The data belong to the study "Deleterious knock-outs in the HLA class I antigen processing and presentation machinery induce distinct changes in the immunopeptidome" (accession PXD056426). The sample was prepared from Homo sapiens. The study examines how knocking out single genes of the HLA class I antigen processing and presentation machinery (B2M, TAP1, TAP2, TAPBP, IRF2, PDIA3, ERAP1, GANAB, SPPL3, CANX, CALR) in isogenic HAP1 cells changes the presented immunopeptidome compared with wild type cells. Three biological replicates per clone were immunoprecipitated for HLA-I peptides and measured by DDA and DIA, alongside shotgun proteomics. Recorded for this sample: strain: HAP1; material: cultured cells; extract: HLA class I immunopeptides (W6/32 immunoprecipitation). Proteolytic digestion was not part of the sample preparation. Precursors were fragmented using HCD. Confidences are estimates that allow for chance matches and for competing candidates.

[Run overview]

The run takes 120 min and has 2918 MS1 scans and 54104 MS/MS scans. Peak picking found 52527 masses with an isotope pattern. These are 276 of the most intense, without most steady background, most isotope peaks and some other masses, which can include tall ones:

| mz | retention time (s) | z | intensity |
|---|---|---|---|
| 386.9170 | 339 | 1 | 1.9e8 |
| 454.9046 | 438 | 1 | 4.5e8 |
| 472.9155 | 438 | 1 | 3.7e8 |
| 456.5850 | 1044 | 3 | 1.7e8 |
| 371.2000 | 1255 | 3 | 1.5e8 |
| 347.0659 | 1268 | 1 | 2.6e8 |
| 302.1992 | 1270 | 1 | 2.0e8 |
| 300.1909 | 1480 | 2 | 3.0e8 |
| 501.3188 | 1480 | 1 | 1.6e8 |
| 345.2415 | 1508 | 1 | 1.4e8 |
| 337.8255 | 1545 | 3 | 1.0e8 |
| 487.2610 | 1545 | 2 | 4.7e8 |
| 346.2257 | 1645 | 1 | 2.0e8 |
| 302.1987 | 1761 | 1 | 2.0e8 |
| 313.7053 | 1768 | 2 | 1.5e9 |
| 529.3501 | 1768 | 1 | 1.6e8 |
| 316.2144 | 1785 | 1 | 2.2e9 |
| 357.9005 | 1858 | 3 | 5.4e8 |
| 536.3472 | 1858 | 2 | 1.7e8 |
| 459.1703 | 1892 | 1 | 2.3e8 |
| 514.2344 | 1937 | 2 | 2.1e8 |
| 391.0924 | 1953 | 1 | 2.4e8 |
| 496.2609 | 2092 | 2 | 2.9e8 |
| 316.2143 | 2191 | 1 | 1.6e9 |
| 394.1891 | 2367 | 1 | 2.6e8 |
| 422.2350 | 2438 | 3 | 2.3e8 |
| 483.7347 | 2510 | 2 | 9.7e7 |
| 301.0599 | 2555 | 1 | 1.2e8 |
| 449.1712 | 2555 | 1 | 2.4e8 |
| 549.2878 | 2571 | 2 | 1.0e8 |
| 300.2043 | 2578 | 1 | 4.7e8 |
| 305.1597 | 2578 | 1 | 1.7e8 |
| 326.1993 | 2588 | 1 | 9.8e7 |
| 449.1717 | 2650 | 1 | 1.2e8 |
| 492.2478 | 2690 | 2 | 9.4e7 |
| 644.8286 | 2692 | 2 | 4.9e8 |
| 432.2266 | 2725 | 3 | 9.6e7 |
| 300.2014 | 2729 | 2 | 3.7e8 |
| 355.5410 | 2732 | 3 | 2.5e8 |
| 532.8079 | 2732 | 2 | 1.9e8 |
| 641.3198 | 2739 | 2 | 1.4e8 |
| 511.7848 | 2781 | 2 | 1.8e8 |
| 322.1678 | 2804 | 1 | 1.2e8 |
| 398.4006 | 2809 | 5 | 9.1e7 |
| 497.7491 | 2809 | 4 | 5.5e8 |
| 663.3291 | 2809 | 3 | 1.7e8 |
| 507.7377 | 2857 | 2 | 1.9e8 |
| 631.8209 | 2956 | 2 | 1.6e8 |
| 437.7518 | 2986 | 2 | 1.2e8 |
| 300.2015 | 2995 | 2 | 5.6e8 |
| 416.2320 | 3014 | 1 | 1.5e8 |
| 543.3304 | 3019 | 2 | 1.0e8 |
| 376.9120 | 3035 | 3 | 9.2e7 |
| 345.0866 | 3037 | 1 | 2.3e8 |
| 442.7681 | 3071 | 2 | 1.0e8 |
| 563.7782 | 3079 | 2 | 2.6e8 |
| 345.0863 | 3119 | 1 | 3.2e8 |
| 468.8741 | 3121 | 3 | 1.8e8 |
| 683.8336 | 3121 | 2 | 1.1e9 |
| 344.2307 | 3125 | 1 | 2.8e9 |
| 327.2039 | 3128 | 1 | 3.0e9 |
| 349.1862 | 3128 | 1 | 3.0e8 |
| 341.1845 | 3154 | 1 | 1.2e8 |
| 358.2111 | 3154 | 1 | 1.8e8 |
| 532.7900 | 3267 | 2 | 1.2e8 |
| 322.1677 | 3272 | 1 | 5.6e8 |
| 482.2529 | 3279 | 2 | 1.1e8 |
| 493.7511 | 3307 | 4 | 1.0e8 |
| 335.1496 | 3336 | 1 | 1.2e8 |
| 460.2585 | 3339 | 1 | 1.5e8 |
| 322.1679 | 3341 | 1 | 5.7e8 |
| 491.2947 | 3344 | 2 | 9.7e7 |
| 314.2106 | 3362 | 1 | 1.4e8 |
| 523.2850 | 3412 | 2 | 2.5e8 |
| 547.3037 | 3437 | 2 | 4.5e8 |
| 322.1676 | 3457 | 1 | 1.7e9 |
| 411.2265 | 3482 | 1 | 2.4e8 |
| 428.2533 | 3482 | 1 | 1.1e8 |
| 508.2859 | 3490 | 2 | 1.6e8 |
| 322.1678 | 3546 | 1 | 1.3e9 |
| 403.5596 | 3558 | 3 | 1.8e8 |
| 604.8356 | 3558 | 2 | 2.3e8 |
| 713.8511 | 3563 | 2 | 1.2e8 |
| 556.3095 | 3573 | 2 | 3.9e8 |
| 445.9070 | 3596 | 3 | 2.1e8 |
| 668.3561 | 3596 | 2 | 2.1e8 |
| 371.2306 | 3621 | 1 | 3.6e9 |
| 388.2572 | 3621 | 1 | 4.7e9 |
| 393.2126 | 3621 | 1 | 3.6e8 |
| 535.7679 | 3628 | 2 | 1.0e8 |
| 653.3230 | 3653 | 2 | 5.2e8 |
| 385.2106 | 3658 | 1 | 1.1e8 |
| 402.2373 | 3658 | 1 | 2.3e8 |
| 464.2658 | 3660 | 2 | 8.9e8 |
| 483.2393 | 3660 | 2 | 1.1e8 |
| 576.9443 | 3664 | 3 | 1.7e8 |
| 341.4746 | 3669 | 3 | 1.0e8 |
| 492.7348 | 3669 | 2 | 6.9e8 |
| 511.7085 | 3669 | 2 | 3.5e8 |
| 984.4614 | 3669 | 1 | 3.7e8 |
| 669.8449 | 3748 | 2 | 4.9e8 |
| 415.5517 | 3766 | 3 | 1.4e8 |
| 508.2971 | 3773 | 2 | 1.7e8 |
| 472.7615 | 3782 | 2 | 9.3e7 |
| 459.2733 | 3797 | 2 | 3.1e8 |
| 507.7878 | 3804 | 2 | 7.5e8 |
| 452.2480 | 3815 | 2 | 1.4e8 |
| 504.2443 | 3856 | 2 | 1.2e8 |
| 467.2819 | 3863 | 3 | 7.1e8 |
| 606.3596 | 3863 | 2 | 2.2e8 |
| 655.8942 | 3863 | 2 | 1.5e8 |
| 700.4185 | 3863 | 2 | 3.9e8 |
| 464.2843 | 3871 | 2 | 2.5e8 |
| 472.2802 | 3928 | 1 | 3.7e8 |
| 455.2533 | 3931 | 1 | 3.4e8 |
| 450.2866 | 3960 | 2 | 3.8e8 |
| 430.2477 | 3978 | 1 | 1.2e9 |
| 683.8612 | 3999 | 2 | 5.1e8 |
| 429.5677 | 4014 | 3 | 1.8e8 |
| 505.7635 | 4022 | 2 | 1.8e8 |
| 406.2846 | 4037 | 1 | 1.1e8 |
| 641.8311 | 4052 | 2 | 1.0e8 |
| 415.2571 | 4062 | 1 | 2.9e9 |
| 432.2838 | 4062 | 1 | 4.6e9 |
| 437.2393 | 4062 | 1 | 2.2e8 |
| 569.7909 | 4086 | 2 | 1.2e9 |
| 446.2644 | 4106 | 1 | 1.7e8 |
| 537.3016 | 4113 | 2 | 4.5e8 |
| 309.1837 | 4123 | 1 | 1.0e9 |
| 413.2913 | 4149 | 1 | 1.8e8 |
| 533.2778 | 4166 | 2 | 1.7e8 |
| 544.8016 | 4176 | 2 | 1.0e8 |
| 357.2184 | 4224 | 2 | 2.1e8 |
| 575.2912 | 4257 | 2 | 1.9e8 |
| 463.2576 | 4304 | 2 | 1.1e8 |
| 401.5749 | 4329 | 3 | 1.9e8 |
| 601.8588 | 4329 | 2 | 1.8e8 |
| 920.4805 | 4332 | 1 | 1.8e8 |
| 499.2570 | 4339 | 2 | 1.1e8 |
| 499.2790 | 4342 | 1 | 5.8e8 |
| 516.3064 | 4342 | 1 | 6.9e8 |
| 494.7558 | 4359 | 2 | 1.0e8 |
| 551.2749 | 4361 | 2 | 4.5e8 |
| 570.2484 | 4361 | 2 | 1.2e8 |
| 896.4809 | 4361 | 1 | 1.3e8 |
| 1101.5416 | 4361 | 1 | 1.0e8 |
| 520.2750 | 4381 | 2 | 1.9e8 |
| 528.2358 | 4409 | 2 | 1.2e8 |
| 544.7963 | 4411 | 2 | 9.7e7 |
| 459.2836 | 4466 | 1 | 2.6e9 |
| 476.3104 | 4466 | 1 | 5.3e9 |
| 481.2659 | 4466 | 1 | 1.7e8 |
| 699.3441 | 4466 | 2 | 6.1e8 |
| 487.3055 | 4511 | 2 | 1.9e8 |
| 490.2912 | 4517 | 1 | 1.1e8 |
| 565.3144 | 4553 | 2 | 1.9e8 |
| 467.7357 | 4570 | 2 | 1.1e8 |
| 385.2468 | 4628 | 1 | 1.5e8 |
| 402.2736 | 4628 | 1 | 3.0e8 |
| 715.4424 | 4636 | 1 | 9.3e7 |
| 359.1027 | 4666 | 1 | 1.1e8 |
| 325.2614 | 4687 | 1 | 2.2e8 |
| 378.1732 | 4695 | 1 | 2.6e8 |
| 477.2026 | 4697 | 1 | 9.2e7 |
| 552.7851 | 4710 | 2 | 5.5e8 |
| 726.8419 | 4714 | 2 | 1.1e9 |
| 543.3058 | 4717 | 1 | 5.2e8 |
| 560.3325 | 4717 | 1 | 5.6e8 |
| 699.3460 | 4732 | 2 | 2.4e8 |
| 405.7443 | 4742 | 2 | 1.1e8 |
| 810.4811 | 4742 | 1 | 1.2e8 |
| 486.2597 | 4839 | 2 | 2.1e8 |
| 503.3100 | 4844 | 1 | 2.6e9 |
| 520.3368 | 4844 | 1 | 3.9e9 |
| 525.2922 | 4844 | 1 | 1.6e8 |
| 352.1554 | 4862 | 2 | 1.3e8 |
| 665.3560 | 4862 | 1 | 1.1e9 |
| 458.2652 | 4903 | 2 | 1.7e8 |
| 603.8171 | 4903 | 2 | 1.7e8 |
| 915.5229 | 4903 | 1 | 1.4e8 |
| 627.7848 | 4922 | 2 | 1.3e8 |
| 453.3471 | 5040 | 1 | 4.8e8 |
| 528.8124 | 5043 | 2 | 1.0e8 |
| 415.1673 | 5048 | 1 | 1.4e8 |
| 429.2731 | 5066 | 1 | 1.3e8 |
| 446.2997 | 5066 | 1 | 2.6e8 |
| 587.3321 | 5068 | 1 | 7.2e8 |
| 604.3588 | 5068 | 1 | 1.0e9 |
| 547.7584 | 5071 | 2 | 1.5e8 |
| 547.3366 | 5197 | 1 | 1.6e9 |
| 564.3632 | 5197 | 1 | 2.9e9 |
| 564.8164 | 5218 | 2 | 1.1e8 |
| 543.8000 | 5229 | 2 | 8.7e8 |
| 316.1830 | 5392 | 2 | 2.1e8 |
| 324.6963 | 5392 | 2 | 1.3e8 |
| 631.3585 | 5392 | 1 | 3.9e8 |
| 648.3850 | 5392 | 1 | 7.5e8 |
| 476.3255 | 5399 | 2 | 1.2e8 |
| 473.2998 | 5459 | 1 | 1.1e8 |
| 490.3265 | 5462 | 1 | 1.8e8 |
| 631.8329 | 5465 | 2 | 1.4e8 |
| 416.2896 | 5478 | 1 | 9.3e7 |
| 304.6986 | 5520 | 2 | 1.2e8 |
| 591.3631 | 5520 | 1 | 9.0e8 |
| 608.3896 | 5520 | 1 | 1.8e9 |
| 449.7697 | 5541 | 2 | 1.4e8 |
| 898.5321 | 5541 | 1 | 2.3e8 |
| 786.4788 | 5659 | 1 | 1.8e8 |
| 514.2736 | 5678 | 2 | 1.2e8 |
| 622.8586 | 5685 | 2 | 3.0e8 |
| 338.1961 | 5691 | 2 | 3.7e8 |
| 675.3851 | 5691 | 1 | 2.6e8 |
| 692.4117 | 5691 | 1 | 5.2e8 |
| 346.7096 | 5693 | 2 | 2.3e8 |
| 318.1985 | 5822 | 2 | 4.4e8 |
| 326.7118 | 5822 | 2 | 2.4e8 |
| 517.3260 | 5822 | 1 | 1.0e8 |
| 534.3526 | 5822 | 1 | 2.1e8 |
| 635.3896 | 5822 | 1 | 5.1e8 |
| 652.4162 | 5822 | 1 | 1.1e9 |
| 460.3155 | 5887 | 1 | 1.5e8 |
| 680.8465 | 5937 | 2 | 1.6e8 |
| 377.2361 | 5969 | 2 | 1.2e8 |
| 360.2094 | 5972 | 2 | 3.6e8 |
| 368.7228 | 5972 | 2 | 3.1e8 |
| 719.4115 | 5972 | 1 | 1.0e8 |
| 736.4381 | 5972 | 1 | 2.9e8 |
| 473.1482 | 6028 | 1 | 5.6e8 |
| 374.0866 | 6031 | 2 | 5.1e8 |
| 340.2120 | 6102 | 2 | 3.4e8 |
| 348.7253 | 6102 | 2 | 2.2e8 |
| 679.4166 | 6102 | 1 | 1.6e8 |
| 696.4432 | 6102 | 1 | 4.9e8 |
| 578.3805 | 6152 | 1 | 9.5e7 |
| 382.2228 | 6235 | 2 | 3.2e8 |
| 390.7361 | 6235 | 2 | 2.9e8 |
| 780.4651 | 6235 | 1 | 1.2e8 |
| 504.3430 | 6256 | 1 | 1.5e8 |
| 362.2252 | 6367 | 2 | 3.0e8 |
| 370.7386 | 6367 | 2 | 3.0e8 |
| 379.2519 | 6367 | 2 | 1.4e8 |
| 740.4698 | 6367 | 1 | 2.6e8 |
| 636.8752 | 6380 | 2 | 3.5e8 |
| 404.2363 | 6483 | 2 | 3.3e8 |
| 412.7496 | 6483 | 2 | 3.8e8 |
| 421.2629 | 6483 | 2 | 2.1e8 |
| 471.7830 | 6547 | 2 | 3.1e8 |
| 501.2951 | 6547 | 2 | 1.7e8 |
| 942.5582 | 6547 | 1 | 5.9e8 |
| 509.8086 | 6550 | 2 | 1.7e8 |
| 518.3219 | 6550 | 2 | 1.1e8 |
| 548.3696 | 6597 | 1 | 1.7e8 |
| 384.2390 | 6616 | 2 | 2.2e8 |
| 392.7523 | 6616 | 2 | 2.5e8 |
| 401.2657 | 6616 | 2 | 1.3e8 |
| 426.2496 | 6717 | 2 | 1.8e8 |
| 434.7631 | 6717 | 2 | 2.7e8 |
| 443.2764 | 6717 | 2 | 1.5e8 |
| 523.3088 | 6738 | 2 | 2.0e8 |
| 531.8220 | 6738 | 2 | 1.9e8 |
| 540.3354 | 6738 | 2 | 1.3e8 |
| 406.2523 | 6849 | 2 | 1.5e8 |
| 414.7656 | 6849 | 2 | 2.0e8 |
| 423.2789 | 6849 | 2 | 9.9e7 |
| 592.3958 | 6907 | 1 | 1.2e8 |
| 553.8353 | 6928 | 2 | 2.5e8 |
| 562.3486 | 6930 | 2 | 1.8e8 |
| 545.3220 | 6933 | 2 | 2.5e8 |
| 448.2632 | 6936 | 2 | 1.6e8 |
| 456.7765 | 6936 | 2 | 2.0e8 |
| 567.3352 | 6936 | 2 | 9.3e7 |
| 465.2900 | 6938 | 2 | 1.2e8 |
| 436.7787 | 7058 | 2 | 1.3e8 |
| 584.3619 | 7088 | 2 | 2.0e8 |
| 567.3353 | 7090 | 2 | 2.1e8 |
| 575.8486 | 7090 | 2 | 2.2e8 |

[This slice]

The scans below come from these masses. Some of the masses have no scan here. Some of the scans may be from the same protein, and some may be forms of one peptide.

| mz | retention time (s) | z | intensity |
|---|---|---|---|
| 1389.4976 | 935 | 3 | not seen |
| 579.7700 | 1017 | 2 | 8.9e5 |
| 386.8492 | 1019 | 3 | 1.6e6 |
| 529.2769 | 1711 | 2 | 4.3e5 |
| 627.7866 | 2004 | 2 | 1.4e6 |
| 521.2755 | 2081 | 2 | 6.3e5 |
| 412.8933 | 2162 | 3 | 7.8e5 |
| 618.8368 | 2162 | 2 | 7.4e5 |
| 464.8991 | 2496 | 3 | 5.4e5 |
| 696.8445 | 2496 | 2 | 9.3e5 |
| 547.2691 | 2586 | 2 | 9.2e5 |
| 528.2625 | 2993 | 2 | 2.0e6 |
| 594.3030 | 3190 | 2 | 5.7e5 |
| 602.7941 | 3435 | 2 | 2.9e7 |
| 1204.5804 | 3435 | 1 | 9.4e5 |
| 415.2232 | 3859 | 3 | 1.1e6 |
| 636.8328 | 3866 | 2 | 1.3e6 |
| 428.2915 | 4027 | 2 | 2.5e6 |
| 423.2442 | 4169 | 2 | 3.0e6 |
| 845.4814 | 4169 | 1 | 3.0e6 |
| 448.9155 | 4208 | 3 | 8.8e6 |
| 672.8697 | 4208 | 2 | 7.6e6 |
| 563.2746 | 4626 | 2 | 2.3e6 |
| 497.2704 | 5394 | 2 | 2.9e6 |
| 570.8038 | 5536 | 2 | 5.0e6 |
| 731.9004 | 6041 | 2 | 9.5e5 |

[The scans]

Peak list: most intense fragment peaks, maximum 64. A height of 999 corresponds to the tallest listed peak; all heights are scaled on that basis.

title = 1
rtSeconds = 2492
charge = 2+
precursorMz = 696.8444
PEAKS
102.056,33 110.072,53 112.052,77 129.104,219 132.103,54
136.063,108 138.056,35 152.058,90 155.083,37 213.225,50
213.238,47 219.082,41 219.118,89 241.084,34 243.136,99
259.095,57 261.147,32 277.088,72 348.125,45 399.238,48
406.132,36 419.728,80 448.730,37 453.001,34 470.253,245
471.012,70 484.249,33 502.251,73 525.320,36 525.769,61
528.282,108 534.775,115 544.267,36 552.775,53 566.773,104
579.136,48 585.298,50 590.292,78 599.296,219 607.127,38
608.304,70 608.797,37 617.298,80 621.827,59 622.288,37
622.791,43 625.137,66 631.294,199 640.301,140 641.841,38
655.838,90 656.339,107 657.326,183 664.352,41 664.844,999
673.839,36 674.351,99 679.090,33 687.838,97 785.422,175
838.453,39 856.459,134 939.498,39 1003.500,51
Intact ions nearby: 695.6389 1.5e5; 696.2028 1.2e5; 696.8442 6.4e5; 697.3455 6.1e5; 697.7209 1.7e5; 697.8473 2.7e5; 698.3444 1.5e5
Identified fragments: 132.103 -> y(1), 261.147 -> y(2), 399.238 -> b(3), 528.282 -> b(4), 657.326 -> b(5), 785.422 -> b(6), 856.459 -> b(7), 1003.500 -> b(8), 502.251 -> b(8)^2+, 566.773 -> b(9)^2+, 631.294 -> b(10)^2+, 243.136 -> y(2)-H2O, 544.267 -> y(5)-CH4SO, 640.301 -> b(5)-NH3, 838.453 -> b(7)-H2O, 419.728 -> b(7)-H2O^2+, 939.498 -> b(8)-CH4SO, 622.288 -> b(10)-H2O^2+, 664.844 -> prec-CH4SO^2+, 687.838 -> prec-H2O^2+, 348.125 -> internal AM[+15.9949]E, 406.132 -> internal M[+15.9949]EE, 102.056 -> imm(E), 622.791 -> b(10)-H2O^2+ isotope
Rank 1: RELEEKAM[+15.9949]EEL
P(correct): 0.99
Source protein: Kinesin-like protein KIF2C (KIF2C, Q99661)

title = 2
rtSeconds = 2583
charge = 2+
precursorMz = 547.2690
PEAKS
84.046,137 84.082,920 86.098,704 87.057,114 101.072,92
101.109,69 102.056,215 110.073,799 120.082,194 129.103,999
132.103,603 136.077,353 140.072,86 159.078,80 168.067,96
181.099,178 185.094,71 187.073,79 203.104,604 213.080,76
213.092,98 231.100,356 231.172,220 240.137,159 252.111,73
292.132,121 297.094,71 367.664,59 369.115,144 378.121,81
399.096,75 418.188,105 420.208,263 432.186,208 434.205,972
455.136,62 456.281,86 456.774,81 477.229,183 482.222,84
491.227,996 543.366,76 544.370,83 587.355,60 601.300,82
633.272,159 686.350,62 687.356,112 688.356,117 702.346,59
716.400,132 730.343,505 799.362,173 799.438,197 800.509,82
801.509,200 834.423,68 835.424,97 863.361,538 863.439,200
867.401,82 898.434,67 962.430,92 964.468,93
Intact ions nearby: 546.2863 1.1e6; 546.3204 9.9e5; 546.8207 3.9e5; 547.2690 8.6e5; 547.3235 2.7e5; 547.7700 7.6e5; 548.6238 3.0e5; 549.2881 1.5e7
Identified fragments: 132.103 -> y(1), 231.172 -> y(2), 587.355 -> y(5), 716.400 -> y(6), 863.439 -> y(7), 231.100 -> b(2), 367.664 -> b(6)^2+, 863.361 -> b(7), 432.186 -> b(7)^2+, 962.430 -> b(8), 799.438 -> y(7)-CH4SO, 799.362 -> b(7)-CH4SO, 898.434 -> b(8)-CH4SO, 203.104 -> a(2), 84.046 -> imm(E-H2O), 86.098 -> imm(L/I), 102.056 -> imm(E)
Rank 1: TEM[+15.9949]ERAEVL
P(correct): 0.99
Source protein: Eukaryotic translation initiation factor 2-alpha kinase 1 (EIF2AK1, Q9BQI3)

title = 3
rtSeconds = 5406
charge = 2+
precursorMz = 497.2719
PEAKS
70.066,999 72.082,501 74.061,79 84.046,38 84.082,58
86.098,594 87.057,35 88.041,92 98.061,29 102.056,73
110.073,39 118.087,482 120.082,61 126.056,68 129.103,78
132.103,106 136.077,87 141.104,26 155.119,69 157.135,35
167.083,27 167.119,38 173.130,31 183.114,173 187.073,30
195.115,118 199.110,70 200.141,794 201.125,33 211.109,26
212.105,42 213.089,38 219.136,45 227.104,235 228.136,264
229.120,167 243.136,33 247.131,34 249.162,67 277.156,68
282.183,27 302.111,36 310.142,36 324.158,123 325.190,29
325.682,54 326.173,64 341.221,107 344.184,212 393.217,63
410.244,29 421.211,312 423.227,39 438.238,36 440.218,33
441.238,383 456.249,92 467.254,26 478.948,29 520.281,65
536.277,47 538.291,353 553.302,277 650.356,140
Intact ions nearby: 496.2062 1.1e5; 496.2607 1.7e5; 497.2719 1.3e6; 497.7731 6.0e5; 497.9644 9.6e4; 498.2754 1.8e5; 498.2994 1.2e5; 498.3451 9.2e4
Identified fragments: 118.087 -> y(1), 247.131 -> y(2), 344.184 -> y(3), 441.238 -> y(4), 538.291 -> y(5), 228.136 -> b(2), 341.221 -> b(3), 456.249 -> b(4), 553.302 -> b(5), 650.356 -> b(6), 229.120 -> y(2)-H2O, 326.173 -> y(3)-H2O, 423.227 -> y(4)-H2O, 520.281 -> y(5)-H2O, 211.109 -> b(2)-NH3, 438.238 -> b(4)-H2O, 536.277 -> b(5)-NH3, 87.057 -> a(1), 200.141 -> a(2), 167.119 -> internal PP-CO, 195.115 -> internal PP, 199.110 -> internal PE-CO, 213.089 -> internal DP, 227.104 -> internal PE, 310.142 -> internal DPP, 324.158 -> internal PPE, 421.211 -> internal PPPE, 70.066 -> imm(P), 72.082 -> imm(V), 84.046 -> imm(E-H2O), 86.098 -> imm(L/I), 88.041 -> imm(D), 102.056 -> imm(E)
Rank 1: NLLDPPPEV
P(correct): 0.99
Source protein: Phosphatidylinositol 4-kinase alpha (PI4KA, P42356)

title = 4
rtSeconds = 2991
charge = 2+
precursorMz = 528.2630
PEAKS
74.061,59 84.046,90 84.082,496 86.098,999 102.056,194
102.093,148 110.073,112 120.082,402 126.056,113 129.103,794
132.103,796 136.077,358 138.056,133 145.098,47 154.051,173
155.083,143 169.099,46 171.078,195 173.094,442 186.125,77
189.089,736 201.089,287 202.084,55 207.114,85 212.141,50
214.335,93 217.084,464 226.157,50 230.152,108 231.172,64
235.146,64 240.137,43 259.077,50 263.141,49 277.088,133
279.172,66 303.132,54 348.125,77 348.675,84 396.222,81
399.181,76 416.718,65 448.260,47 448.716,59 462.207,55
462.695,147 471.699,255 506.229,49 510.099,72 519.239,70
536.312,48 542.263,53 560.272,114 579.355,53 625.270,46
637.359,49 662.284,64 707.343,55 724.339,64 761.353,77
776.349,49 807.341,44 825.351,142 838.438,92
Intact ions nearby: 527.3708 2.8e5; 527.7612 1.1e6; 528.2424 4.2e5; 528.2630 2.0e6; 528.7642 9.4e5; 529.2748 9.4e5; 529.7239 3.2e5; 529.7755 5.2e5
Identified fragments: 132.103 -> y(1), 231.172 -> y(2), 579.355 -> y(5), 201.089 -> b(2), 348.125 -> b(3), 662.284 -> b(6), 825.351 -> b(7), 761.353 -> b(7)-CH4SO, 807.341 -> b(7)-H2O, 173.094 -> a(2), 448.260 -> internal GKYV, 462.207 -> internal M[+15.9949]EGK, 84.046 -> imm(E-H2O), 84.082 -> imm(K-NH3), 86.098 -> imm(L/I), 102.056 -> imm(E), 136.077 -> imm(Y)
Rank 1: AEM[+15.9949]EGKYVI
P(correct): 0.99
Source protein: Uncharacterized protein C19orf47 (C19orf47, Q8N9M1)

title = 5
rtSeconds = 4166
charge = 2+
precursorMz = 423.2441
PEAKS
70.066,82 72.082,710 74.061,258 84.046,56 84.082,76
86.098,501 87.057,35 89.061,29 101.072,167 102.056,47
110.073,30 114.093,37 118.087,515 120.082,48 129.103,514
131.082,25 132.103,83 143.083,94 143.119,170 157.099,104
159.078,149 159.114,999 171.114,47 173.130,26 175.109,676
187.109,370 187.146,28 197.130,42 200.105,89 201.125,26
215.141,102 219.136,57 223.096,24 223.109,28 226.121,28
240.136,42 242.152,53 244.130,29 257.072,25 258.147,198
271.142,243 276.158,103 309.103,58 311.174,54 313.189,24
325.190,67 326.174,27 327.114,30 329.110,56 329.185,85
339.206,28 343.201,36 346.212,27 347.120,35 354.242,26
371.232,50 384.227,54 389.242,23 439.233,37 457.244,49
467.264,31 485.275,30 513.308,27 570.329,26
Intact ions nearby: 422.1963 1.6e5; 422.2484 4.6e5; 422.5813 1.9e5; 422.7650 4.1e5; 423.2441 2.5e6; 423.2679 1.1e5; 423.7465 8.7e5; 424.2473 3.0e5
Identified fragments: 118.087 -> y(1), 175.109 -> y(2), 276.158 -> y(3), 389.242 -> y(4), 187.109 -> b(2), 258.147 -> b(3), 329.185 -> b(4), 457.244 -> b(5), 570.329 -> b(6), 157.099 -> y(2)-H2O, 371.232 -> y(4)-H2O, 240.136 -> b(3)-H2O, 311.174 -> b(4)-H2O, 439.233 -> b(5)-H2O, 159.114 -> a(2), 131.082 -> internal TG-CO, 143.083 -> internal AA, 143.119 -> internal VA-CO, 159.078 -> internal TG, 171.114 -> internal VA, 187.146 -> internal LT-CO, 197.130 -> internal LT-H2O, 200.105 -> internal AQ, 215.141 -> internal LT, 242.152 -> internal QL, 271.142 -> internal AAQ, 313.189 -> internal AQL, 325.190 -> internal QLT-H2O, 343.201 -> internal QLT, 384.227 -> internal AAQL, 72.082 -> imm(V), 74.061 -> imm(T), 84.046 -> imm(Q-NH3), 86.098 -> imm(L/I), 101.072 -> imm(Q)
Rank 1: SVAAQLTGV
P(correct): 0.95
Source protein: Zinc finger CCHC domain-containing protein 3 (ZCCHC3, Q9NUD5)

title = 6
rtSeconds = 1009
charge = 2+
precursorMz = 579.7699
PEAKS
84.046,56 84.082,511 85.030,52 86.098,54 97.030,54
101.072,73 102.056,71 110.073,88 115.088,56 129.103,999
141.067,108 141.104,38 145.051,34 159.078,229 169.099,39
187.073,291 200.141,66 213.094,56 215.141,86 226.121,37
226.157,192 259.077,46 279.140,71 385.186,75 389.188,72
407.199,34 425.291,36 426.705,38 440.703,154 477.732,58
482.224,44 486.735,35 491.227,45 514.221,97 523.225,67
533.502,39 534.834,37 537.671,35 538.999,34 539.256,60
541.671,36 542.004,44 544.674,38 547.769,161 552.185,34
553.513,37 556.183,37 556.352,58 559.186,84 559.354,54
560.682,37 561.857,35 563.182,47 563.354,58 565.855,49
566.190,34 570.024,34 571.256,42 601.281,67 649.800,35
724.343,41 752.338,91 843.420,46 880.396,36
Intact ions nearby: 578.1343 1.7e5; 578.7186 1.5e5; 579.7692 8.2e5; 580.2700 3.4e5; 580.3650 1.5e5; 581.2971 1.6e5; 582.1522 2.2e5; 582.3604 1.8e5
Identified fragments: 279.140 -> y(2), 407.199 -> y(3), 601.281 -> y(5), 843.420 -> y(7), 486.735 -> y(8)^2+, 187.073 -> b(2), 752.338 -> b(7), 880.396 -> b(8), 440.703 -> b(8)^2+, 514.221 -> b(9)^2+, 215.141 -> y(2)-CH4SO, 389.188 -> y(3)-H2O, 477.732 -> y(8)-H2O^2+, 159.078 -> a(2), 724.343 -> a(7), 547.769 -> prec-CH4SO^2+, 571.256 -> prec-NH3^2+, 84.046 -> imm(E-H2O), 84.082 -> imm(K-NH3), 86.098 -> imm(L/I), 101.072 -> imm(Q), 102.056 -> imm(E), 110.073 -> imm(H)
Rank 1: GEENKGHQM[+15.9949]L
P(correct): 0.99
Source protein: Calcium homeostasis endoplasmic reticulum protein (CHERP, Q8IWX8)

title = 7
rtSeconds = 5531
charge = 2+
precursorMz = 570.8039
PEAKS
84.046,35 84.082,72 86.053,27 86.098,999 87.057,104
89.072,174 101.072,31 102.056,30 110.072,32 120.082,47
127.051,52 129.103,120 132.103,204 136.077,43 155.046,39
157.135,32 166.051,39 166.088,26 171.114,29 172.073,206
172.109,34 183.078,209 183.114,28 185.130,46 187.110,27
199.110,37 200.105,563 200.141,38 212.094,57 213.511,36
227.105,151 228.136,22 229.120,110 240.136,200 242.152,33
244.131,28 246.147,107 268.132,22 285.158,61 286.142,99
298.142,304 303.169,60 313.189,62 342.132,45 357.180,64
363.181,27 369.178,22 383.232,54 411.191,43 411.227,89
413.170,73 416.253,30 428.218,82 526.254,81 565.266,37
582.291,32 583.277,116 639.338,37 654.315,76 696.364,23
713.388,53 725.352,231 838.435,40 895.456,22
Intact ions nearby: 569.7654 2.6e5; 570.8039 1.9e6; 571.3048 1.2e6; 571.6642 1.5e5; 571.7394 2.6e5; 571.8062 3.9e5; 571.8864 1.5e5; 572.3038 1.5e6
Identified fragments: 132.103 -> y(1), 246.147 -> y(2), 303.169 -> y(3), 416.253 -> y(4), 713.388 -> y(7), 200.105 -> b(2), 313.189 -> b(3), 428.218 -> b(4), 654.315 -> b(6), 725.352 -> b(7), 838.435 -> b(8), 895.456 -> b(9), 228.136 -> y(2)-H2O, 229.120 -> y(2)-NH3, 285.158 -> y(3)-H2O, 286.142 -> y(3)-NH3, 696.364 -> y(7)-NH3, 183.078 -> b(2)-NH3, 411.191 -> b(4)-NH3, 172.109 -> a(2), 157.135 -> internal AL-CO, 171.114 -> internal LG, 172.073 -> internal GN, 185.130 -> internal AL, 199.110 -> internal PE-CO, 227.105 -> internal PE, 242.152 -> internal QL, 298.142 -> internal PEA, 342.132 -> internal DPE, 357.180 -> internal QLD, 411.227 -> internal PEAL, 413.170 -> internal DPEA, 582.291 -> internal PEALGN, 84.046 -> imm(E-H2O), 86.098 -> imm(L/I), 87.057 -> imm(N), 101.072 -> imm(Q), 102.056 -> imm(E)
Rank 1: AQLDPEALGNI
P(correct): 0.99
Source protein: Borealin (CDCA8, Q53HL2)

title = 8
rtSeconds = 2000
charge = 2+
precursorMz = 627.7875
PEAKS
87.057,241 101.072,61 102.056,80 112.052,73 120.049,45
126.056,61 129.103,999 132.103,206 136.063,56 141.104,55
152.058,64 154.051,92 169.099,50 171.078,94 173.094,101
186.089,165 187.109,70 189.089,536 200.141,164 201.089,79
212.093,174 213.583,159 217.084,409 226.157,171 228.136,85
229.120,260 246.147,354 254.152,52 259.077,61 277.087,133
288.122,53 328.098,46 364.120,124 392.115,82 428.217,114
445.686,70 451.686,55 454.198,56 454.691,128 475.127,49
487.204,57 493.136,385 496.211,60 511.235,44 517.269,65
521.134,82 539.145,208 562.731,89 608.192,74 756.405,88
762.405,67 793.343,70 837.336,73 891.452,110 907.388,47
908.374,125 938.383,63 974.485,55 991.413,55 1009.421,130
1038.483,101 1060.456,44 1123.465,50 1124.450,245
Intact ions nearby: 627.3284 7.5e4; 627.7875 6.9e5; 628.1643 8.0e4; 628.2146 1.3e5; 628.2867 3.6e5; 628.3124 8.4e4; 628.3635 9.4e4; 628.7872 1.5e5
Identified fragments: 132.103 -> y(1), 246.147 -> y(2), 762.405 -> y(7), 891.452 -> y(8), 1038.483 -> y(9), 217.084 -> b(2), 364.120 -> b(3), 608.192 -> b(5), 837.336 -> b(7), 938.383 -> b(8), 1009.421 -> b(9), 1123.465 -> b(10), 228.136 -> y(2)-H2O, 229.120 -> y(2)-NH3, 974.485 -> y(9)-CH4SO, 511.235 -> y(9)-NH3^2+, 991.413 -> b(9)-H2O, 496.211 -> b(9)-H2O^2+, 189.089 -> a(2), 392.115 -> internal M[+15.9949]ED, 87.057 -> imm(N), 102.056 -> imm(E)
Rank 1: SEM[+15.9949]EDKTTANL
P(correct): 0.99
Source protein: 3'-5' RNA helicase YTHDC2 (YTHDC2, Q9H6S0)

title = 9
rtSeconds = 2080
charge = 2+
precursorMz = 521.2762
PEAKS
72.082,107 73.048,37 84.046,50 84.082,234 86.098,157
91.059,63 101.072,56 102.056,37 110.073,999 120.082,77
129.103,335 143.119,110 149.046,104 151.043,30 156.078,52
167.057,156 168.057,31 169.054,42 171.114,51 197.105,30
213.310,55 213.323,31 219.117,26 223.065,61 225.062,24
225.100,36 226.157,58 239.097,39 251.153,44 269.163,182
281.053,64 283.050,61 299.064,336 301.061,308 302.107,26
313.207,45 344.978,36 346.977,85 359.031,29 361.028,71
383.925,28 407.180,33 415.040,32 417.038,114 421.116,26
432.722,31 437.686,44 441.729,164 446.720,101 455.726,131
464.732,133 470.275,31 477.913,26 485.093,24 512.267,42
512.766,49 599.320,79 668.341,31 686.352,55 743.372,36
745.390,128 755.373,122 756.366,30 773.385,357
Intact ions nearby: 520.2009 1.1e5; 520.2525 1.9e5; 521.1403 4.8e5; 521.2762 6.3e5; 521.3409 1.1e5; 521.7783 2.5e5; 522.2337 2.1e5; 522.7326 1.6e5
Identified fragments: 269.163 -> y(2), 470.275 -> b(4), 599.320 -> b(5), 686.352 -> b(6), 773.385 -> b(7), 455.726 -> b(8)^2+, 251.153 -> y(2)-H2O, 668.341 -> b(6)-H2O, 755.373 -> b(7)-H2O, 446.720 -> b(8)-H2O^2+, 745.390 -> a(7), 512.267 -> prec-H2O^2+, 512.766 -> prec-NH3^2+, 84.046 -> imm(E-H2O), 86.098 -> imm(L/I), 102.056 -> imm(E), 110.073 -> imm(H), 756.366 -> b(7)-H2O isotope
Rank 1: REALESSHL
P(correct): 0.99
Source protein: Centrosome-associated protein CEP250 (CEP250, Q9BV73)

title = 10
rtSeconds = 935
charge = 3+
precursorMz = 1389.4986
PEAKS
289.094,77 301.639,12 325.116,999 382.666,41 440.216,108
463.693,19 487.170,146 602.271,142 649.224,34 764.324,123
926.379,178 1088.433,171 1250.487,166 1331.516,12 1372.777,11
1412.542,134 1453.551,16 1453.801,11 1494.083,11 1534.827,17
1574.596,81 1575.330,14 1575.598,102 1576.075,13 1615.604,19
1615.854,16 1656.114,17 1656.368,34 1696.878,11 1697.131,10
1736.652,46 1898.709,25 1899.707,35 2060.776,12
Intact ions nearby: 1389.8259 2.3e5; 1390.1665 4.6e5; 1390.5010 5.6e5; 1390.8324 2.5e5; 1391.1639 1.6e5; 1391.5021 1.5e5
Identified fragments: no ion series assigned
Rank 1: no reliable match

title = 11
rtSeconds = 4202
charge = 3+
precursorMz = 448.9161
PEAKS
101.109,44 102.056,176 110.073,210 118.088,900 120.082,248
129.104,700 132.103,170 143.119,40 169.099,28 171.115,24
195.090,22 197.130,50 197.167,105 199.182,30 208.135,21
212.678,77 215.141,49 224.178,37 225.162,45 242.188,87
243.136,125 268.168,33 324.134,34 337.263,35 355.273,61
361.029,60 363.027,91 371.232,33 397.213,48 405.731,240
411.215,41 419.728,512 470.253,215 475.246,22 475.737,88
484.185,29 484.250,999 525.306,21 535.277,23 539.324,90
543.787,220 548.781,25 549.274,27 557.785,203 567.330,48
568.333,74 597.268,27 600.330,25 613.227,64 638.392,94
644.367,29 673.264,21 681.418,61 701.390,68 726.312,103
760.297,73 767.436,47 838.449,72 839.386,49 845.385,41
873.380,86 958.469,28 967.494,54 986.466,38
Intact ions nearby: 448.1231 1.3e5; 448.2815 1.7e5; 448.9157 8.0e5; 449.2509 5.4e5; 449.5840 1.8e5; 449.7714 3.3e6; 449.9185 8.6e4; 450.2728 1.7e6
Identified fragments: 118.088 -> y(1), 242.188 -> b(2), 355.273 -> b(3), 644.367 -> b(6), 701.390 -> b(7), 838.449 -> b(8), 419.728 -> b(8)^2+, 967.494 -> b(9), 484.250 -> b(9)^2+, 557.785 -> b(10)^2+, 224.178 -> b(2)-H2O, 225.162 -> b(2)-NH3, 337.263 -> b(3)-H2O, 411.215 -> b(8)-NH3^2+, 475.246 -> b(9)-H2O^2+, 475.737 -> b(9)-NH3^2+, 548.781 -> b(10)-H2O^2+, 549.274 -> b(10)-NH3^2+, 101.109 -> a(1), 195.090 -> internal GH, 324.134 -> internal GHE, 102.056 -> imm(E), 110.073 -> imm(H), 120.082 -> imm(F)
Rank 1: KLISSDGHEFIV
P(correct): 0.99
Source protein: Elongin-C (ELOC, Q15369)

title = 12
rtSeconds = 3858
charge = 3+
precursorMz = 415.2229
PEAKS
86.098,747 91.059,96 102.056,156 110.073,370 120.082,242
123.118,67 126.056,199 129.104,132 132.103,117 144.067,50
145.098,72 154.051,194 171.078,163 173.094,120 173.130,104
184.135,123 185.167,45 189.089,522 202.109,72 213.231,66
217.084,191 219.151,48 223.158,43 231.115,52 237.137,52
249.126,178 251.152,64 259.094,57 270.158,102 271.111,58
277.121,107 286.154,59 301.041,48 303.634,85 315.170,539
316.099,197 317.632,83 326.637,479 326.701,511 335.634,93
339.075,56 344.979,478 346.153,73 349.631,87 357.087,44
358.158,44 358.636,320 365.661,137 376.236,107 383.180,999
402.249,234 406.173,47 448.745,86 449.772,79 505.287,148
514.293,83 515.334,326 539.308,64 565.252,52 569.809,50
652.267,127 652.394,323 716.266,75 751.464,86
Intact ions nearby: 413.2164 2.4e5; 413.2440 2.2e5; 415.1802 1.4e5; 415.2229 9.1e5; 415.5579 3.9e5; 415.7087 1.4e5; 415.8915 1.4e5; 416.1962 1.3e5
Identified fragments: 132.103 -> y(1), 402.249 -> y(3), 515.334 -> y(4), 652.394 -> y(5), 326.701 -> y(5)^2+, 751.464 -> y(6), 376.236 -> y(6)^2+, 449.772 -> y(7)^2+, 514.293 -> y(8)^2+, 217.084 -> b(2), 505.287 -> y(8)-H2O^2+, 569.809 -> y(9)-H2O^2+, 189.089 -> a(2), 86.098 -> imm(L/I), 102.056 -> imm(E), 110.073 -> imm(H), 120.082 -> imm(F)
Rank 1: SEEFVHINRL
P(correct): 0.99
Source protein: Lipopolysaccharide-responsive and beige-like anchor protein (LRBA, P50851)

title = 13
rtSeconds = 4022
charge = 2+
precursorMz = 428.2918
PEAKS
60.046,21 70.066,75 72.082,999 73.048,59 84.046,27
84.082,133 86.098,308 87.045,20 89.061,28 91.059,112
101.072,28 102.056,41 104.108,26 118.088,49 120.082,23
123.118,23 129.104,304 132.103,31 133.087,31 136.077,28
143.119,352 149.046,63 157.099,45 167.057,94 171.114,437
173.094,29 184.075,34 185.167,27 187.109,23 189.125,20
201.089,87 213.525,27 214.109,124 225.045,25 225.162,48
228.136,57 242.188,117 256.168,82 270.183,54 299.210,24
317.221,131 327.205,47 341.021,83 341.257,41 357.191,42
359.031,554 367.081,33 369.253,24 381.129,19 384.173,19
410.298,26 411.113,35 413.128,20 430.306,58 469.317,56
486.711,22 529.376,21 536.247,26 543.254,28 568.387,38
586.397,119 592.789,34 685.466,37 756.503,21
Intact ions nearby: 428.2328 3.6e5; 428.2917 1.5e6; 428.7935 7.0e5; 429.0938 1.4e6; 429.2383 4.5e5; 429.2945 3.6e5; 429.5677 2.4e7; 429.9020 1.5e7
Identified fragments: 118.088 -> y(1), 189.125 -> y(2), 317.221 -> y(3), 430.306 -> y(4), 529.376 -> y(5), 586.397 -> y(6), 685.466 -> y(7), 756.503 -> y(8), 171.114 -> b(2), 270.183 -> b(3), 327.205 -> b(4), 299.210 -> y(3)-H2O, 143.119 -> a(2), 242.188 -> a(3), 129.104 -> internal VG-CO, 157.099 -> internal VG, 228.136 -> internal AVG, 256.168 -> internal VGV, 341.257 -> internal VIK, 369.253 -> internal VGVI, 72.082 -> imm(V), 84.082 -> imm(K-NH3), 86.098 -> imm(L/I)
Rank 1: VAVGVIKAV
P(correct): 0.99
Source protein: Elongation factor 1-alpha 1 (EEF1A1, P68104) (or a close relative)

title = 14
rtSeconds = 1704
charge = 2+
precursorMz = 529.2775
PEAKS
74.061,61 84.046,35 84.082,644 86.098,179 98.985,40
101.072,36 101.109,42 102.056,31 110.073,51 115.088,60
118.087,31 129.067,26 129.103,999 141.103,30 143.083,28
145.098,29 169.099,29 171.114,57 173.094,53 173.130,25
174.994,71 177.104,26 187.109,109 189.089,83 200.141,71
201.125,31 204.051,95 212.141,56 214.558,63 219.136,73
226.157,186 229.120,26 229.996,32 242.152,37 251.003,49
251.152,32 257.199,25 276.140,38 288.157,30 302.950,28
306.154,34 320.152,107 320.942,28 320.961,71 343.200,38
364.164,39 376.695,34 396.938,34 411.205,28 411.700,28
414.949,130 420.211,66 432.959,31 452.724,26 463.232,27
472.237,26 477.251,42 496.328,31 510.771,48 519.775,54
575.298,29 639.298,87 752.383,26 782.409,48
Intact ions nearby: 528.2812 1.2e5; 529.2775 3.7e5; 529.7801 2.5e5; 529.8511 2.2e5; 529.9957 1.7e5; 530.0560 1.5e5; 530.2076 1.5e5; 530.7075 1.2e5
Identified fragments: 118.087 -> y(1), 219.136 -> y(2), 782.409 -> y(7), 276.140 -> b(2), 639.298 -> b(5), 320.152 -> b(5)^2+, 752.383 -> b(6), 376.695 -> b(6)^2+, 420.211 -> b(7)^2+, 201.125 -> y(2)-H2O, 288.157 -> y(3)-H2O, 212.141 -> b(2)-CH4SO, 575.298 -> b(5)-CH4SO, 411.205 -> b(7)-H2O^2+, 411.700 -> b(7)-NH3^2+, 101.109 -> a(1), 74.061 -> imm(T), 84.046 -> imm(E-H2O), 84.082 -> imm(K-NH3), 86.098 -> imm(L/I), 102.056 -> imm(E), 110.073 -> imm(H)
Rank 1: KM[+15.9949]PEHISTV
P(correct): 0.99
Source protein: Cartilage intermediate layer protein 1 (CILP, O75339)

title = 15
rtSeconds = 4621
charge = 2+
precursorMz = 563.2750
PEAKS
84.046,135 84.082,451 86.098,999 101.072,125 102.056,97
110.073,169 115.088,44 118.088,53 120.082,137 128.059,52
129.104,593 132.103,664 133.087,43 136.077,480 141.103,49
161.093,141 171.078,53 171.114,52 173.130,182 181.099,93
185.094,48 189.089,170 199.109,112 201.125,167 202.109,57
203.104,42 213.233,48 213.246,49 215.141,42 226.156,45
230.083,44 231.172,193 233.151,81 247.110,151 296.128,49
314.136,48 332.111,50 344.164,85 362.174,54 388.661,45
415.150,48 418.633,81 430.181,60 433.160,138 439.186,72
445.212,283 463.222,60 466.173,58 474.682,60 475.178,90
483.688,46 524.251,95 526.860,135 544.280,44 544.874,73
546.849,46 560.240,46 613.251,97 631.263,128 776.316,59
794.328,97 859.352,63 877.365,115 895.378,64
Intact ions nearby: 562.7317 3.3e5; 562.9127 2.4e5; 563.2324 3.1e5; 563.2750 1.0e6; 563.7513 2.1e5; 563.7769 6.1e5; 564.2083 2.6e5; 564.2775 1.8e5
Identified fragments: 132.103 -> y(1), 231.172 -> y(2), 189.089 -> b(2), 433.160 -> b(4), 631.263 -> b(6), 794.328 -> b(7), 895.378 -> b(8), 171.078 -> b(2)-H2O, 415.150 -> b(4)-H2O, 613.251 -> b(6)-H2O, 776.316 -> b(7)-H2O, 877.365 -> b(8)-H2O, 161.093 -> a(2), 171.114 -> internal PT-CO, 173.130 -> internal TV-CO, 181.099 -> internal PT-H2O, 199.109 -> internal PT, 201.125 -> internal TV, 296.128 -> internal DPT-H2O, 314.136 -> internal DPT, 332.111 -> internal SED, 344.164 -> internal PTY-H2O, 362.174 -> internal PTY, 463.222 -> internal PTYT, 84.046 -> imm(E-H2O), 86.098 -> imm(L/I), 102.056 -> imm(E), 136.077 -> imm(Y)
Rank 1: TSEDPTYTVL
P(correct): 0.98
Source protein: Protein FAM43A (FAM43A, Q8N2R8)

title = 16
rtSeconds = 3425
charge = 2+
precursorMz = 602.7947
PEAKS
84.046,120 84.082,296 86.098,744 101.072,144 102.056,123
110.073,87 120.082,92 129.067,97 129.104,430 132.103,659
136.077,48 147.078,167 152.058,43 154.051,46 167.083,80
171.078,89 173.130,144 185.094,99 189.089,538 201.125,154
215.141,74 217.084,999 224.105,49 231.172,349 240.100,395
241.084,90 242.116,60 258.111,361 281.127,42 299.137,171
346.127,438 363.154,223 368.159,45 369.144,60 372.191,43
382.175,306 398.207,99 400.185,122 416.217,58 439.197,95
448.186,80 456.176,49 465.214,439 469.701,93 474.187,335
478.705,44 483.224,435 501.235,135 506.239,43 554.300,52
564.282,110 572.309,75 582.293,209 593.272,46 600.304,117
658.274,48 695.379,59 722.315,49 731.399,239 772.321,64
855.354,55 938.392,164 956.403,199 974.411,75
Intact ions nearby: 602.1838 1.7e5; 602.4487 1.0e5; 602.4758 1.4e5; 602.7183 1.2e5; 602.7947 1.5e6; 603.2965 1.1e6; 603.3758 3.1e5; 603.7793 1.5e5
Identified fragments: 132.103 -> y(1), 231.172 -> y(2), 731.399 -> y(8), 217.084 -> b(2), 346.127 -> b(3), 474.187 -> b(4), 658.274 -> b(6), 772.321 -> b(8), 974.411 -> b(10), 456.176 -> b(4)-H2O, 855.354 -> b(9)-H2O, 956.403 -> b(10)-H2O, 189.089 -> a(2), 167.083 -> internal PS-H2O, 173.130 -> internal TV-CO, 185.094 -> internal PS, 201.125 -> internal TV, 224.105 -> internal PSG-H2O, 240.100 -> internal EQ-H2O, 242.116 -> internal PSG, 258.111 -> internal EQ, 299.137 -> internal PSGG, 400.185 -> internal PSGGT, 501.235 -> internal PSGGTT, 84.046 -> imm(E-H2O), 86.098 -> imm(L/I), 101.072 -> imm(Q), 102.056 -> imm(E)
Rank 1: SEEQPSGGTTVL
P(correct): 0.99
Source protein: Angiomotin (AMOT, Q4VCS5)

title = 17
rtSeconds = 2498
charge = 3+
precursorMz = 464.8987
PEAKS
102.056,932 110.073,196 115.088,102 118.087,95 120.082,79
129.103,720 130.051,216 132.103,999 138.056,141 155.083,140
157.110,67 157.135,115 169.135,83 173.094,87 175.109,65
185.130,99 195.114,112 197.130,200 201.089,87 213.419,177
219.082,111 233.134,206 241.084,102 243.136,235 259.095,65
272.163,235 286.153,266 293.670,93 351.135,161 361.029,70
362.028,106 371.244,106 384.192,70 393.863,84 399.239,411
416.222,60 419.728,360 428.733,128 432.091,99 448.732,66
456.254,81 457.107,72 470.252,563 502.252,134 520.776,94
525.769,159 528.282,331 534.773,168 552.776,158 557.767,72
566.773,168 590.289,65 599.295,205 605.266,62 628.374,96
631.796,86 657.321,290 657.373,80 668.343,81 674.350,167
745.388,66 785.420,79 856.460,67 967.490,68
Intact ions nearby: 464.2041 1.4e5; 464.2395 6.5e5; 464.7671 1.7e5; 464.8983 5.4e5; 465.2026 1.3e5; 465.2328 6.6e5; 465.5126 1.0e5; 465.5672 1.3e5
Same neutral mass as scan 1, at another charge and at about the same time. Shared peaks include that scan's b(3), b(4), b(5), b(6), b(7), b(8)^2+, b(9)^2+ and y(1).
Identified fragments: 132.103 -> y(1), 286.153 -> b(2), 399.239 -> b(3), 528.282 -> b(4), 657.321 -> b(5), 785.420 -> b(6), 856.460 -> b(7), 428.733 -> b(7)^2+, 502.252 -> b(8)^2+, 566.773 -> b(9)^2+, 243.136 -> y(2)-H2O, 419.728 -> b(7)-H2O^2+, 557.767 -> b(9)-H2O^2+, 371.244 -> a(3), 102.056 -> imm(E)
Rank 1: RELEEKAM[+15.9949]EEL
P(correct): 0.99
Source protein: Kinesin-like protein KIF2C (KIF2C, Q99661)

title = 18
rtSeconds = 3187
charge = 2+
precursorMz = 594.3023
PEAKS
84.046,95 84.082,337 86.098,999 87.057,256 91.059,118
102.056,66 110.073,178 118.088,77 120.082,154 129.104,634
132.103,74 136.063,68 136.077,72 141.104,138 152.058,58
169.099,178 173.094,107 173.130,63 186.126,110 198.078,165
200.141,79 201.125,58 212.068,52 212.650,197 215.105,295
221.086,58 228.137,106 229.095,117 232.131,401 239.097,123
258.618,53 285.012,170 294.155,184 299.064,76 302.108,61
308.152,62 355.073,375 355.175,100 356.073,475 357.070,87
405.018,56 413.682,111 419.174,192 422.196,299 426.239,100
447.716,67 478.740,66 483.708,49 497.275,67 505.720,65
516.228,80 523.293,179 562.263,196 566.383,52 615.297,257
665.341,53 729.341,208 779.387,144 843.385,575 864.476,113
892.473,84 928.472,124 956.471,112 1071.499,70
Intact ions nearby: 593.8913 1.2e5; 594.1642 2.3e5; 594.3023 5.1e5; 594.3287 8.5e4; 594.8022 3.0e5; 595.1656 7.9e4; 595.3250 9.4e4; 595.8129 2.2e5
Identified fragments: 118.088 -> y(1), 232.131 -> y(2), 419.174 -> b(3), 516.228 -> b(4), 615.297 -> b(5), 308.152 -> b(5)^2+, 729.341 -> b(6), 843.385 -> b(7), 422.196 -> b(7)^2+, 956.471 -> b(8), 478.740 -> b(8)^2+, 215.105 -> y(2)-NH3, 355.175 -> b(3)-CH4SO, 665.341 -> b(6)-CH4SO, 779.387 -> b(7)-CH4SO, 413.682 -> b(7)-NH3^2+, 892.473 -> b(8)-CH4SO, 928.472 -> a(8), 86.098 -> imm(L/I), 87.057 -> imm(N)
Rank 1: RM[+15.9949]DPVNNINV
P(correct): 0.99
Source protein: Lipopolysaccharide-responsive and beige-like anchor protein (LRBA, P50851)

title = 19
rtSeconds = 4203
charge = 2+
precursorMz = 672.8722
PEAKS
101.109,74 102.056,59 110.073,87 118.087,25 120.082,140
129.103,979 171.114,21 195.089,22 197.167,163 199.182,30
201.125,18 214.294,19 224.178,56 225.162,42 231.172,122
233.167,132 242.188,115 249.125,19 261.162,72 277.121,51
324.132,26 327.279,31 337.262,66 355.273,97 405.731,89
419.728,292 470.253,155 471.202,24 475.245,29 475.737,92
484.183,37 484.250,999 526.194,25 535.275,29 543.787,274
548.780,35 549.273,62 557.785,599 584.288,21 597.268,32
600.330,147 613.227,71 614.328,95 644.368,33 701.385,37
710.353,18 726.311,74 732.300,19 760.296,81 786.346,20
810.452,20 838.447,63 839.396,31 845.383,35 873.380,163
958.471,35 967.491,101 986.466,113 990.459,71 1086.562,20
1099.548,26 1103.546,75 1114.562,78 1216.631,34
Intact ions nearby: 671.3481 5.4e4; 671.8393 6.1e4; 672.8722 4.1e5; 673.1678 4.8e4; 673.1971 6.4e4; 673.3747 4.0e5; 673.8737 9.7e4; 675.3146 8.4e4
The same neutral mass as scan 11, in a different charge state and at about the same time. Shared peaks include that scan's b(6), b(7), b(8), b(8)^2+, b(9), b(9)^2+, b(10)^2+ and y(1).
Identified fragments: 118.087 -> y(1), 231.172 -> y(2), 990.459 -> y(9), 1103.546 -> y(10), 1216.631 -> y(11), 242.188 -> b(2), 355.273 -> b(3), 644.368 -> b(6), 701.385 -> b(7), 838.447 -> b(8), 419.728 -> b(8)^2+, 967.491 -> b(9), 484.250 -> b(9)^2+, 1114.562 -> b(10), 557.785 -> b(10)^2+, 614.328 -> b(11)^2+, 224.178 -> b(2)-H2O, 225.162 -> b(2)-NH3, 337.262 -> b(3)-H2O, 475.245 -> b(9)-H2O^2+, 475.737 -> b(9)-NH3^2+, 548.780 -> b(10)-H2O^2+, 549.273 -> b(10)-NH3^2+, 101.109 -> a(1), 327.279 -> a(3), 810.452 -> a(8), 1086.562 -> a(10), 195.089 -> internal GH, 201.125 -> internal IS, 233.167 -> internal FI-CO, 249.125 -> internal EF-CO, 261.162 -> internal FI, 277.121 -> internal EF, 324.132 -> internal GHE, 471.202 -> internal GHEF, 102.056 -> imm(E), 110.073 -> imm(H), 120.082 -> imm(F)
Rank 1: KLISSDGHEFIV
P(correct): 0.99
Source protein: Elongin-C (ELOC, Q15369)

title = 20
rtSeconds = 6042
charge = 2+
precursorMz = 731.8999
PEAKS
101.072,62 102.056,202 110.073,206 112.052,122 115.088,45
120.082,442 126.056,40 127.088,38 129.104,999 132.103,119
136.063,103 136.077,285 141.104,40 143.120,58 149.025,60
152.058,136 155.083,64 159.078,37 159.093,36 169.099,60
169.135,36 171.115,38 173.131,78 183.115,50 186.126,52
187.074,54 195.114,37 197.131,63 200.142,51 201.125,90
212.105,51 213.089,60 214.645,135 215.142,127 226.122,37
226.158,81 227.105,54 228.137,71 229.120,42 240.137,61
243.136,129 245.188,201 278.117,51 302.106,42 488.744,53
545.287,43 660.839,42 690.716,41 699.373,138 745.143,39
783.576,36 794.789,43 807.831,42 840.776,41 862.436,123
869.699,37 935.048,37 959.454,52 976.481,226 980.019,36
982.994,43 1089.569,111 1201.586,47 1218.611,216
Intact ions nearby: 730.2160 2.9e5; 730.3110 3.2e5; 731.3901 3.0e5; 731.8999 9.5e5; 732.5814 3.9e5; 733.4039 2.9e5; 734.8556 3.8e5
Identified fragments: 132.103 -> y(1), 245.188 -> y(2), 699.373 -> b(6), 862.436 -> b(7), 976.481 -> b(8), 488.744 -> b(8)^2+, 1089.569 -> b(9), 545.287 -> b(9)^2+, 1218.611 -> b(10), 240.137 -> b(2)-H2O, 959.454 -> b(8)-NH3, 1201.586 -> b(10)-NH3, 102.056 -> imm(E), 136.077 -> imm(Y)
Rank 1: KEVDNLYNIEIL
P(correct): 0.99
Source protein: Borealin (CDCA8, Q53HL2)

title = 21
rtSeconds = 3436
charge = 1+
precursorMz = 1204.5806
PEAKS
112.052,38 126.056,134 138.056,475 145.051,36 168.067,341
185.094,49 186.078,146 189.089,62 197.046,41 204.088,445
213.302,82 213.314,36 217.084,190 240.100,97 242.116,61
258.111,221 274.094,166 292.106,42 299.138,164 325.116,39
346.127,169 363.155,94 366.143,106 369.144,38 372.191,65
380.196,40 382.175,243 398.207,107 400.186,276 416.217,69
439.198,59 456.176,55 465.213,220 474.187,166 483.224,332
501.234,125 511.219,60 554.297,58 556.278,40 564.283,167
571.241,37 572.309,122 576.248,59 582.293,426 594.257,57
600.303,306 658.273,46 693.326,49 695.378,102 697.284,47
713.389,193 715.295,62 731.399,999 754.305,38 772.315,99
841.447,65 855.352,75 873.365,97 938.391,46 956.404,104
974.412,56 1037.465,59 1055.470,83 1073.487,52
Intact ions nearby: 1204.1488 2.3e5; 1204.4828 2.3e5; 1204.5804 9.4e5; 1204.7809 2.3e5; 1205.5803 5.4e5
Same neutral mass as scan 16, in a different charge state and at about the same time. The peaks in common include scan 16's b(2), b(3), b(4), b(6), b(8), b(10) and y(8).
Identified fragments: 731.399 -> y(8), 217.084 -> b(2), 346.127 -> b(3), 474.187 -> b(4), 571.241 -> b(5), 658.273 -> b(6), 715.295 -> b(7), 772.315 -> b(8), 873.365 -> b(9), 974.412 -> b(10), 1073.487 -> b(11), 713.389 -> y(8)-H2O, 841.447 -> y(9)-H2O, 697.284 -> b(7)-H2O, 754.305 -> b(8)-H2O, 855.352 -> b(9)-H2O, 956.404 -> b(10)-H2O, 1055.470 -> b(11)-H2O, 189.089 -> a(2), 242.116 -> internal PSG, 299.138 -> internal PSGG, 400.186 -> internal PSGGT, 501.234 -> internal PSGGTT
Rank 1: SEEQPSGGTTVL
P(correct): 0.99
Source protein: Angiomotin (AMOT, Q4VCS5)

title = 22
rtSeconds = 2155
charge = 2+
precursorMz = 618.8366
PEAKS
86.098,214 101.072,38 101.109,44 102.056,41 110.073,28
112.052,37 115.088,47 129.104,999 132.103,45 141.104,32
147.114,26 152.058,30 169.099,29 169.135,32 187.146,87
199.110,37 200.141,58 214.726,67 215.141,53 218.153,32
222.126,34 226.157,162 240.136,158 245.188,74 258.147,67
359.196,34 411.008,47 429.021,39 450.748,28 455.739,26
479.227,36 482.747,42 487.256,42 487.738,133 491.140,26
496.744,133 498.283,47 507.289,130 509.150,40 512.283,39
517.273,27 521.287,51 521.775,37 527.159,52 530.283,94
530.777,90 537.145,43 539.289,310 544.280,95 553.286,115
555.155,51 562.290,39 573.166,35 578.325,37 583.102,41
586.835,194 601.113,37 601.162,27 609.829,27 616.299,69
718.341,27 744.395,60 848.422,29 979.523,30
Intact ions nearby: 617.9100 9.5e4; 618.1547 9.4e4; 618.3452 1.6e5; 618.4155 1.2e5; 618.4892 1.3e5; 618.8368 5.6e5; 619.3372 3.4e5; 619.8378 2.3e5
Identified fragments: 132.103 -> y(1), 245.188 -> y(2), 979.523 -> y(8), 258.147 -> b(2), 359.196 -> b(3), 487.256 -> b(4), 616.299 -> b(5), 744.395 -> b(6), 496.744 -> b(8)^2+, 553.286 -> b(9)^2+, 240.136 -> b(2)-H2O, 487.738 -> b(8)-H2O^2+, 544.280 -> b(9)-H2O^2+, 101.109 -> a(1), 586.835 -> prec-CH4SO^2+, 609.829 -> prec-H2O^2+, 86.098 -> imm(L/I), 101.072 -> imm(Q), 102.056 -> imm(E)
Rank 1: KETQEKM[+15.9949]TIL
P(correct): 0.99
Source protein: V-type proton ATPase subunit G 1 (ATP6V1G1, O75348)

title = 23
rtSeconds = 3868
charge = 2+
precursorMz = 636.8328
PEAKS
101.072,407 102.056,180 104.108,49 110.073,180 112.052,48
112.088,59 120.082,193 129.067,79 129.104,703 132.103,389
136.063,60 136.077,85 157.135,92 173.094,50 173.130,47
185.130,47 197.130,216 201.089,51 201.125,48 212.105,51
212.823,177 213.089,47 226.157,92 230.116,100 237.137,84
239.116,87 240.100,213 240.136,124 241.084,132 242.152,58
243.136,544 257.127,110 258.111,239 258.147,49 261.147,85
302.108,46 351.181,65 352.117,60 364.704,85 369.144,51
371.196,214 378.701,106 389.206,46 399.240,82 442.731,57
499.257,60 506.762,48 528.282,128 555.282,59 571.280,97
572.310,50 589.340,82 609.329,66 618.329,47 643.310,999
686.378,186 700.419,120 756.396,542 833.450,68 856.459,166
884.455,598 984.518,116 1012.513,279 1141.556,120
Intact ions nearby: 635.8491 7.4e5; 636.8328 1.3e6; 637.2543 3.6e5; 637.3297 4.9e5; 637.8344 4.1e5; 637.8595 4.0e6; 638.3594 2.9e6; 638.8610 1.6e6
Identified fragments: 132.103 -> y(1), 261.147 -> y(2), 389.206 -> y(3), 258.111 -> b(2), 371.196 -> b(3), 499.257 -> b(4), 884.455 -> b(7), 442.731 -> b(7)^2+, 1012.513 -> b(8), 506.762 -> b(8)^2+, 1141.556 -> b(9), 571.280 -> b(9)^2+, 243.136 -> y(2)-H2O, 756.396 -> y(6)-H2O, 378.701 -> y(6)-H2O^2+, 240.100 -> b(2)-H2O, 241.084 -> b(2)-NH3, 101.072 -> a(1), 230.116 -> a(2), 856.459 -> a(7), 984.518 -> a(8), 240.136 -> internal KE-H2O, 242.152 -> internal LQ, 257.127 -> internal QQ, 258.147 -> internal KE, 102.056 -> imm(E)
Rank 1: QELQQKEQEL
P(correct): 0.95
Source protein: Coiled-coil domain-containing protein 200 (CCDC200, A0A1B0GVQ3)

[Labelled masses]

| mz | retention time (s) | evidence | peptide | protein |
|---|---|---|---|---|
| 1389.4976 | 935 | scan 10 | no label | - |
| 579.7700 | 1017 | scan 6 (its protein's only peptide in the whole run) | GEENKGHQM[+15.9949]L | CHERP (rests on one peptide) |
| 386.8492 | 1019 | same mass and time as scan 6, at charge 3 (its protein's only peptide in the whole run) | GEENKGHQM[+15.9949]L | CHERP (rests on one peptide) |
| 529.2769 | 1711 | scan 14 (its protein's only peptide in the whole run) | KM[+15.9949]PEHISTV | CILP (rests on one peptide) |
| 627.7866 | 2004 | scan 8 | SEM[+15.9949]EDKTTANL | YTHDC2 |
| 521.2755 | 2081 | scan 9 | REALESSHL | CEP250 |
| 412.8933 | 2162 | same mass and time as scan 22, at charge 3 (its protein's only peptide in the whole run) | KETQEKM[+15.9949]TIL | ATP6V1G1 (rests on one peptide) |
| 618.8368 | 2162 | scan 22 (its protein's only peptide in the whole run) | KETQEKM[+15.9949]TIL | ATP6V1G1 (rests on one peptide) |
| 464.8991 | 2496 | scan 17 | RELEEKAM[+15.9949]EEL | KIF2C |
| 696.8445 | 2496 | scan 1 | RELEEKAM[+15.9949]EEL | KIF2C |
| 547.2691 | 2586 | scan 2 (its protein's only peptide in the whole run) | TEM[+15.9949]ERAEVL | EIF2AK1 (rests on one peptide) |
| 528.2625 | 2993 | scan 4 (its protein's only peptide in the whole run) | AEM[+15.9949]EGKYVI | C19orf47 (rests on one peptide) |
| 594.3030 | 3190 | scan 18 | RM[+15.9949]DPVNNINV | LRBA |
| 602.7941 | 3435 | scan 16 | SEEQPSGGTTVL | AMOT |
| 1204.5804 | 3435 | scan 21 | SEEQPSGGTTVL | AMOT |
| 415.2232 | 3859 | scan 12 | SEEFVHINRL | LRBA |
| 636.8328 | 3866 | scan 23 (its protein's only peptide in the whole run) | QELQQKEQEL | CCDC200 (rests on one peptide) |
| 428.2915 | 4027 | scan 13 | VAVGVIKAV | EEF1A1 (or a close relative) |
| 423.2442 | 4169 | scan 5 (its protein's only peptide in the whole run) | SVAAQLTGV | ZCCHC3 (rests on one peptide) |
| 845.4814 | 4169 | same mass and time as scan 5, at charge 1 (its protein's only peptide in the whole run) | SVAAQLTGV | ZCCHC3 (rests on one peptide) |
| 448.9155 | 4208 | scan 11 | KLISSDGHEFIV | ELOC |
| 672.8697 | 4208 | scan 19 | KLISSDGHEFIV | ELOC |
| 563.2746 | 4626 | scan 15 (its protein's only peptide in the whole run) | TSEDPTYTVL | FAM43A (rests on one peptide) |
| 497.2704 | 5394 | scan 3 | NLLDPPPEV | PI4KA |
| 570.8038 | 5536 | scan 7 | AQLDPEALGNI | CDCA8 |
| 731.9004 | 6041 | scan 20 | KEVDNLYNIEIL | CDCA8 |

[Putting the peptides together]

- Scans 7 and 20: 2 peptides of Borealin (CDCA8, Q53HL2). These scans cover residues 48-59 and 252-262 of its 280 residues.
- Scans 12 and 18: 2 peptides of Lipopolysaccharide-responsive and beige-like anchor protein (LRBA, P50851). These scans cover residues 238-247 and 2400-2409 of its 2863 residues.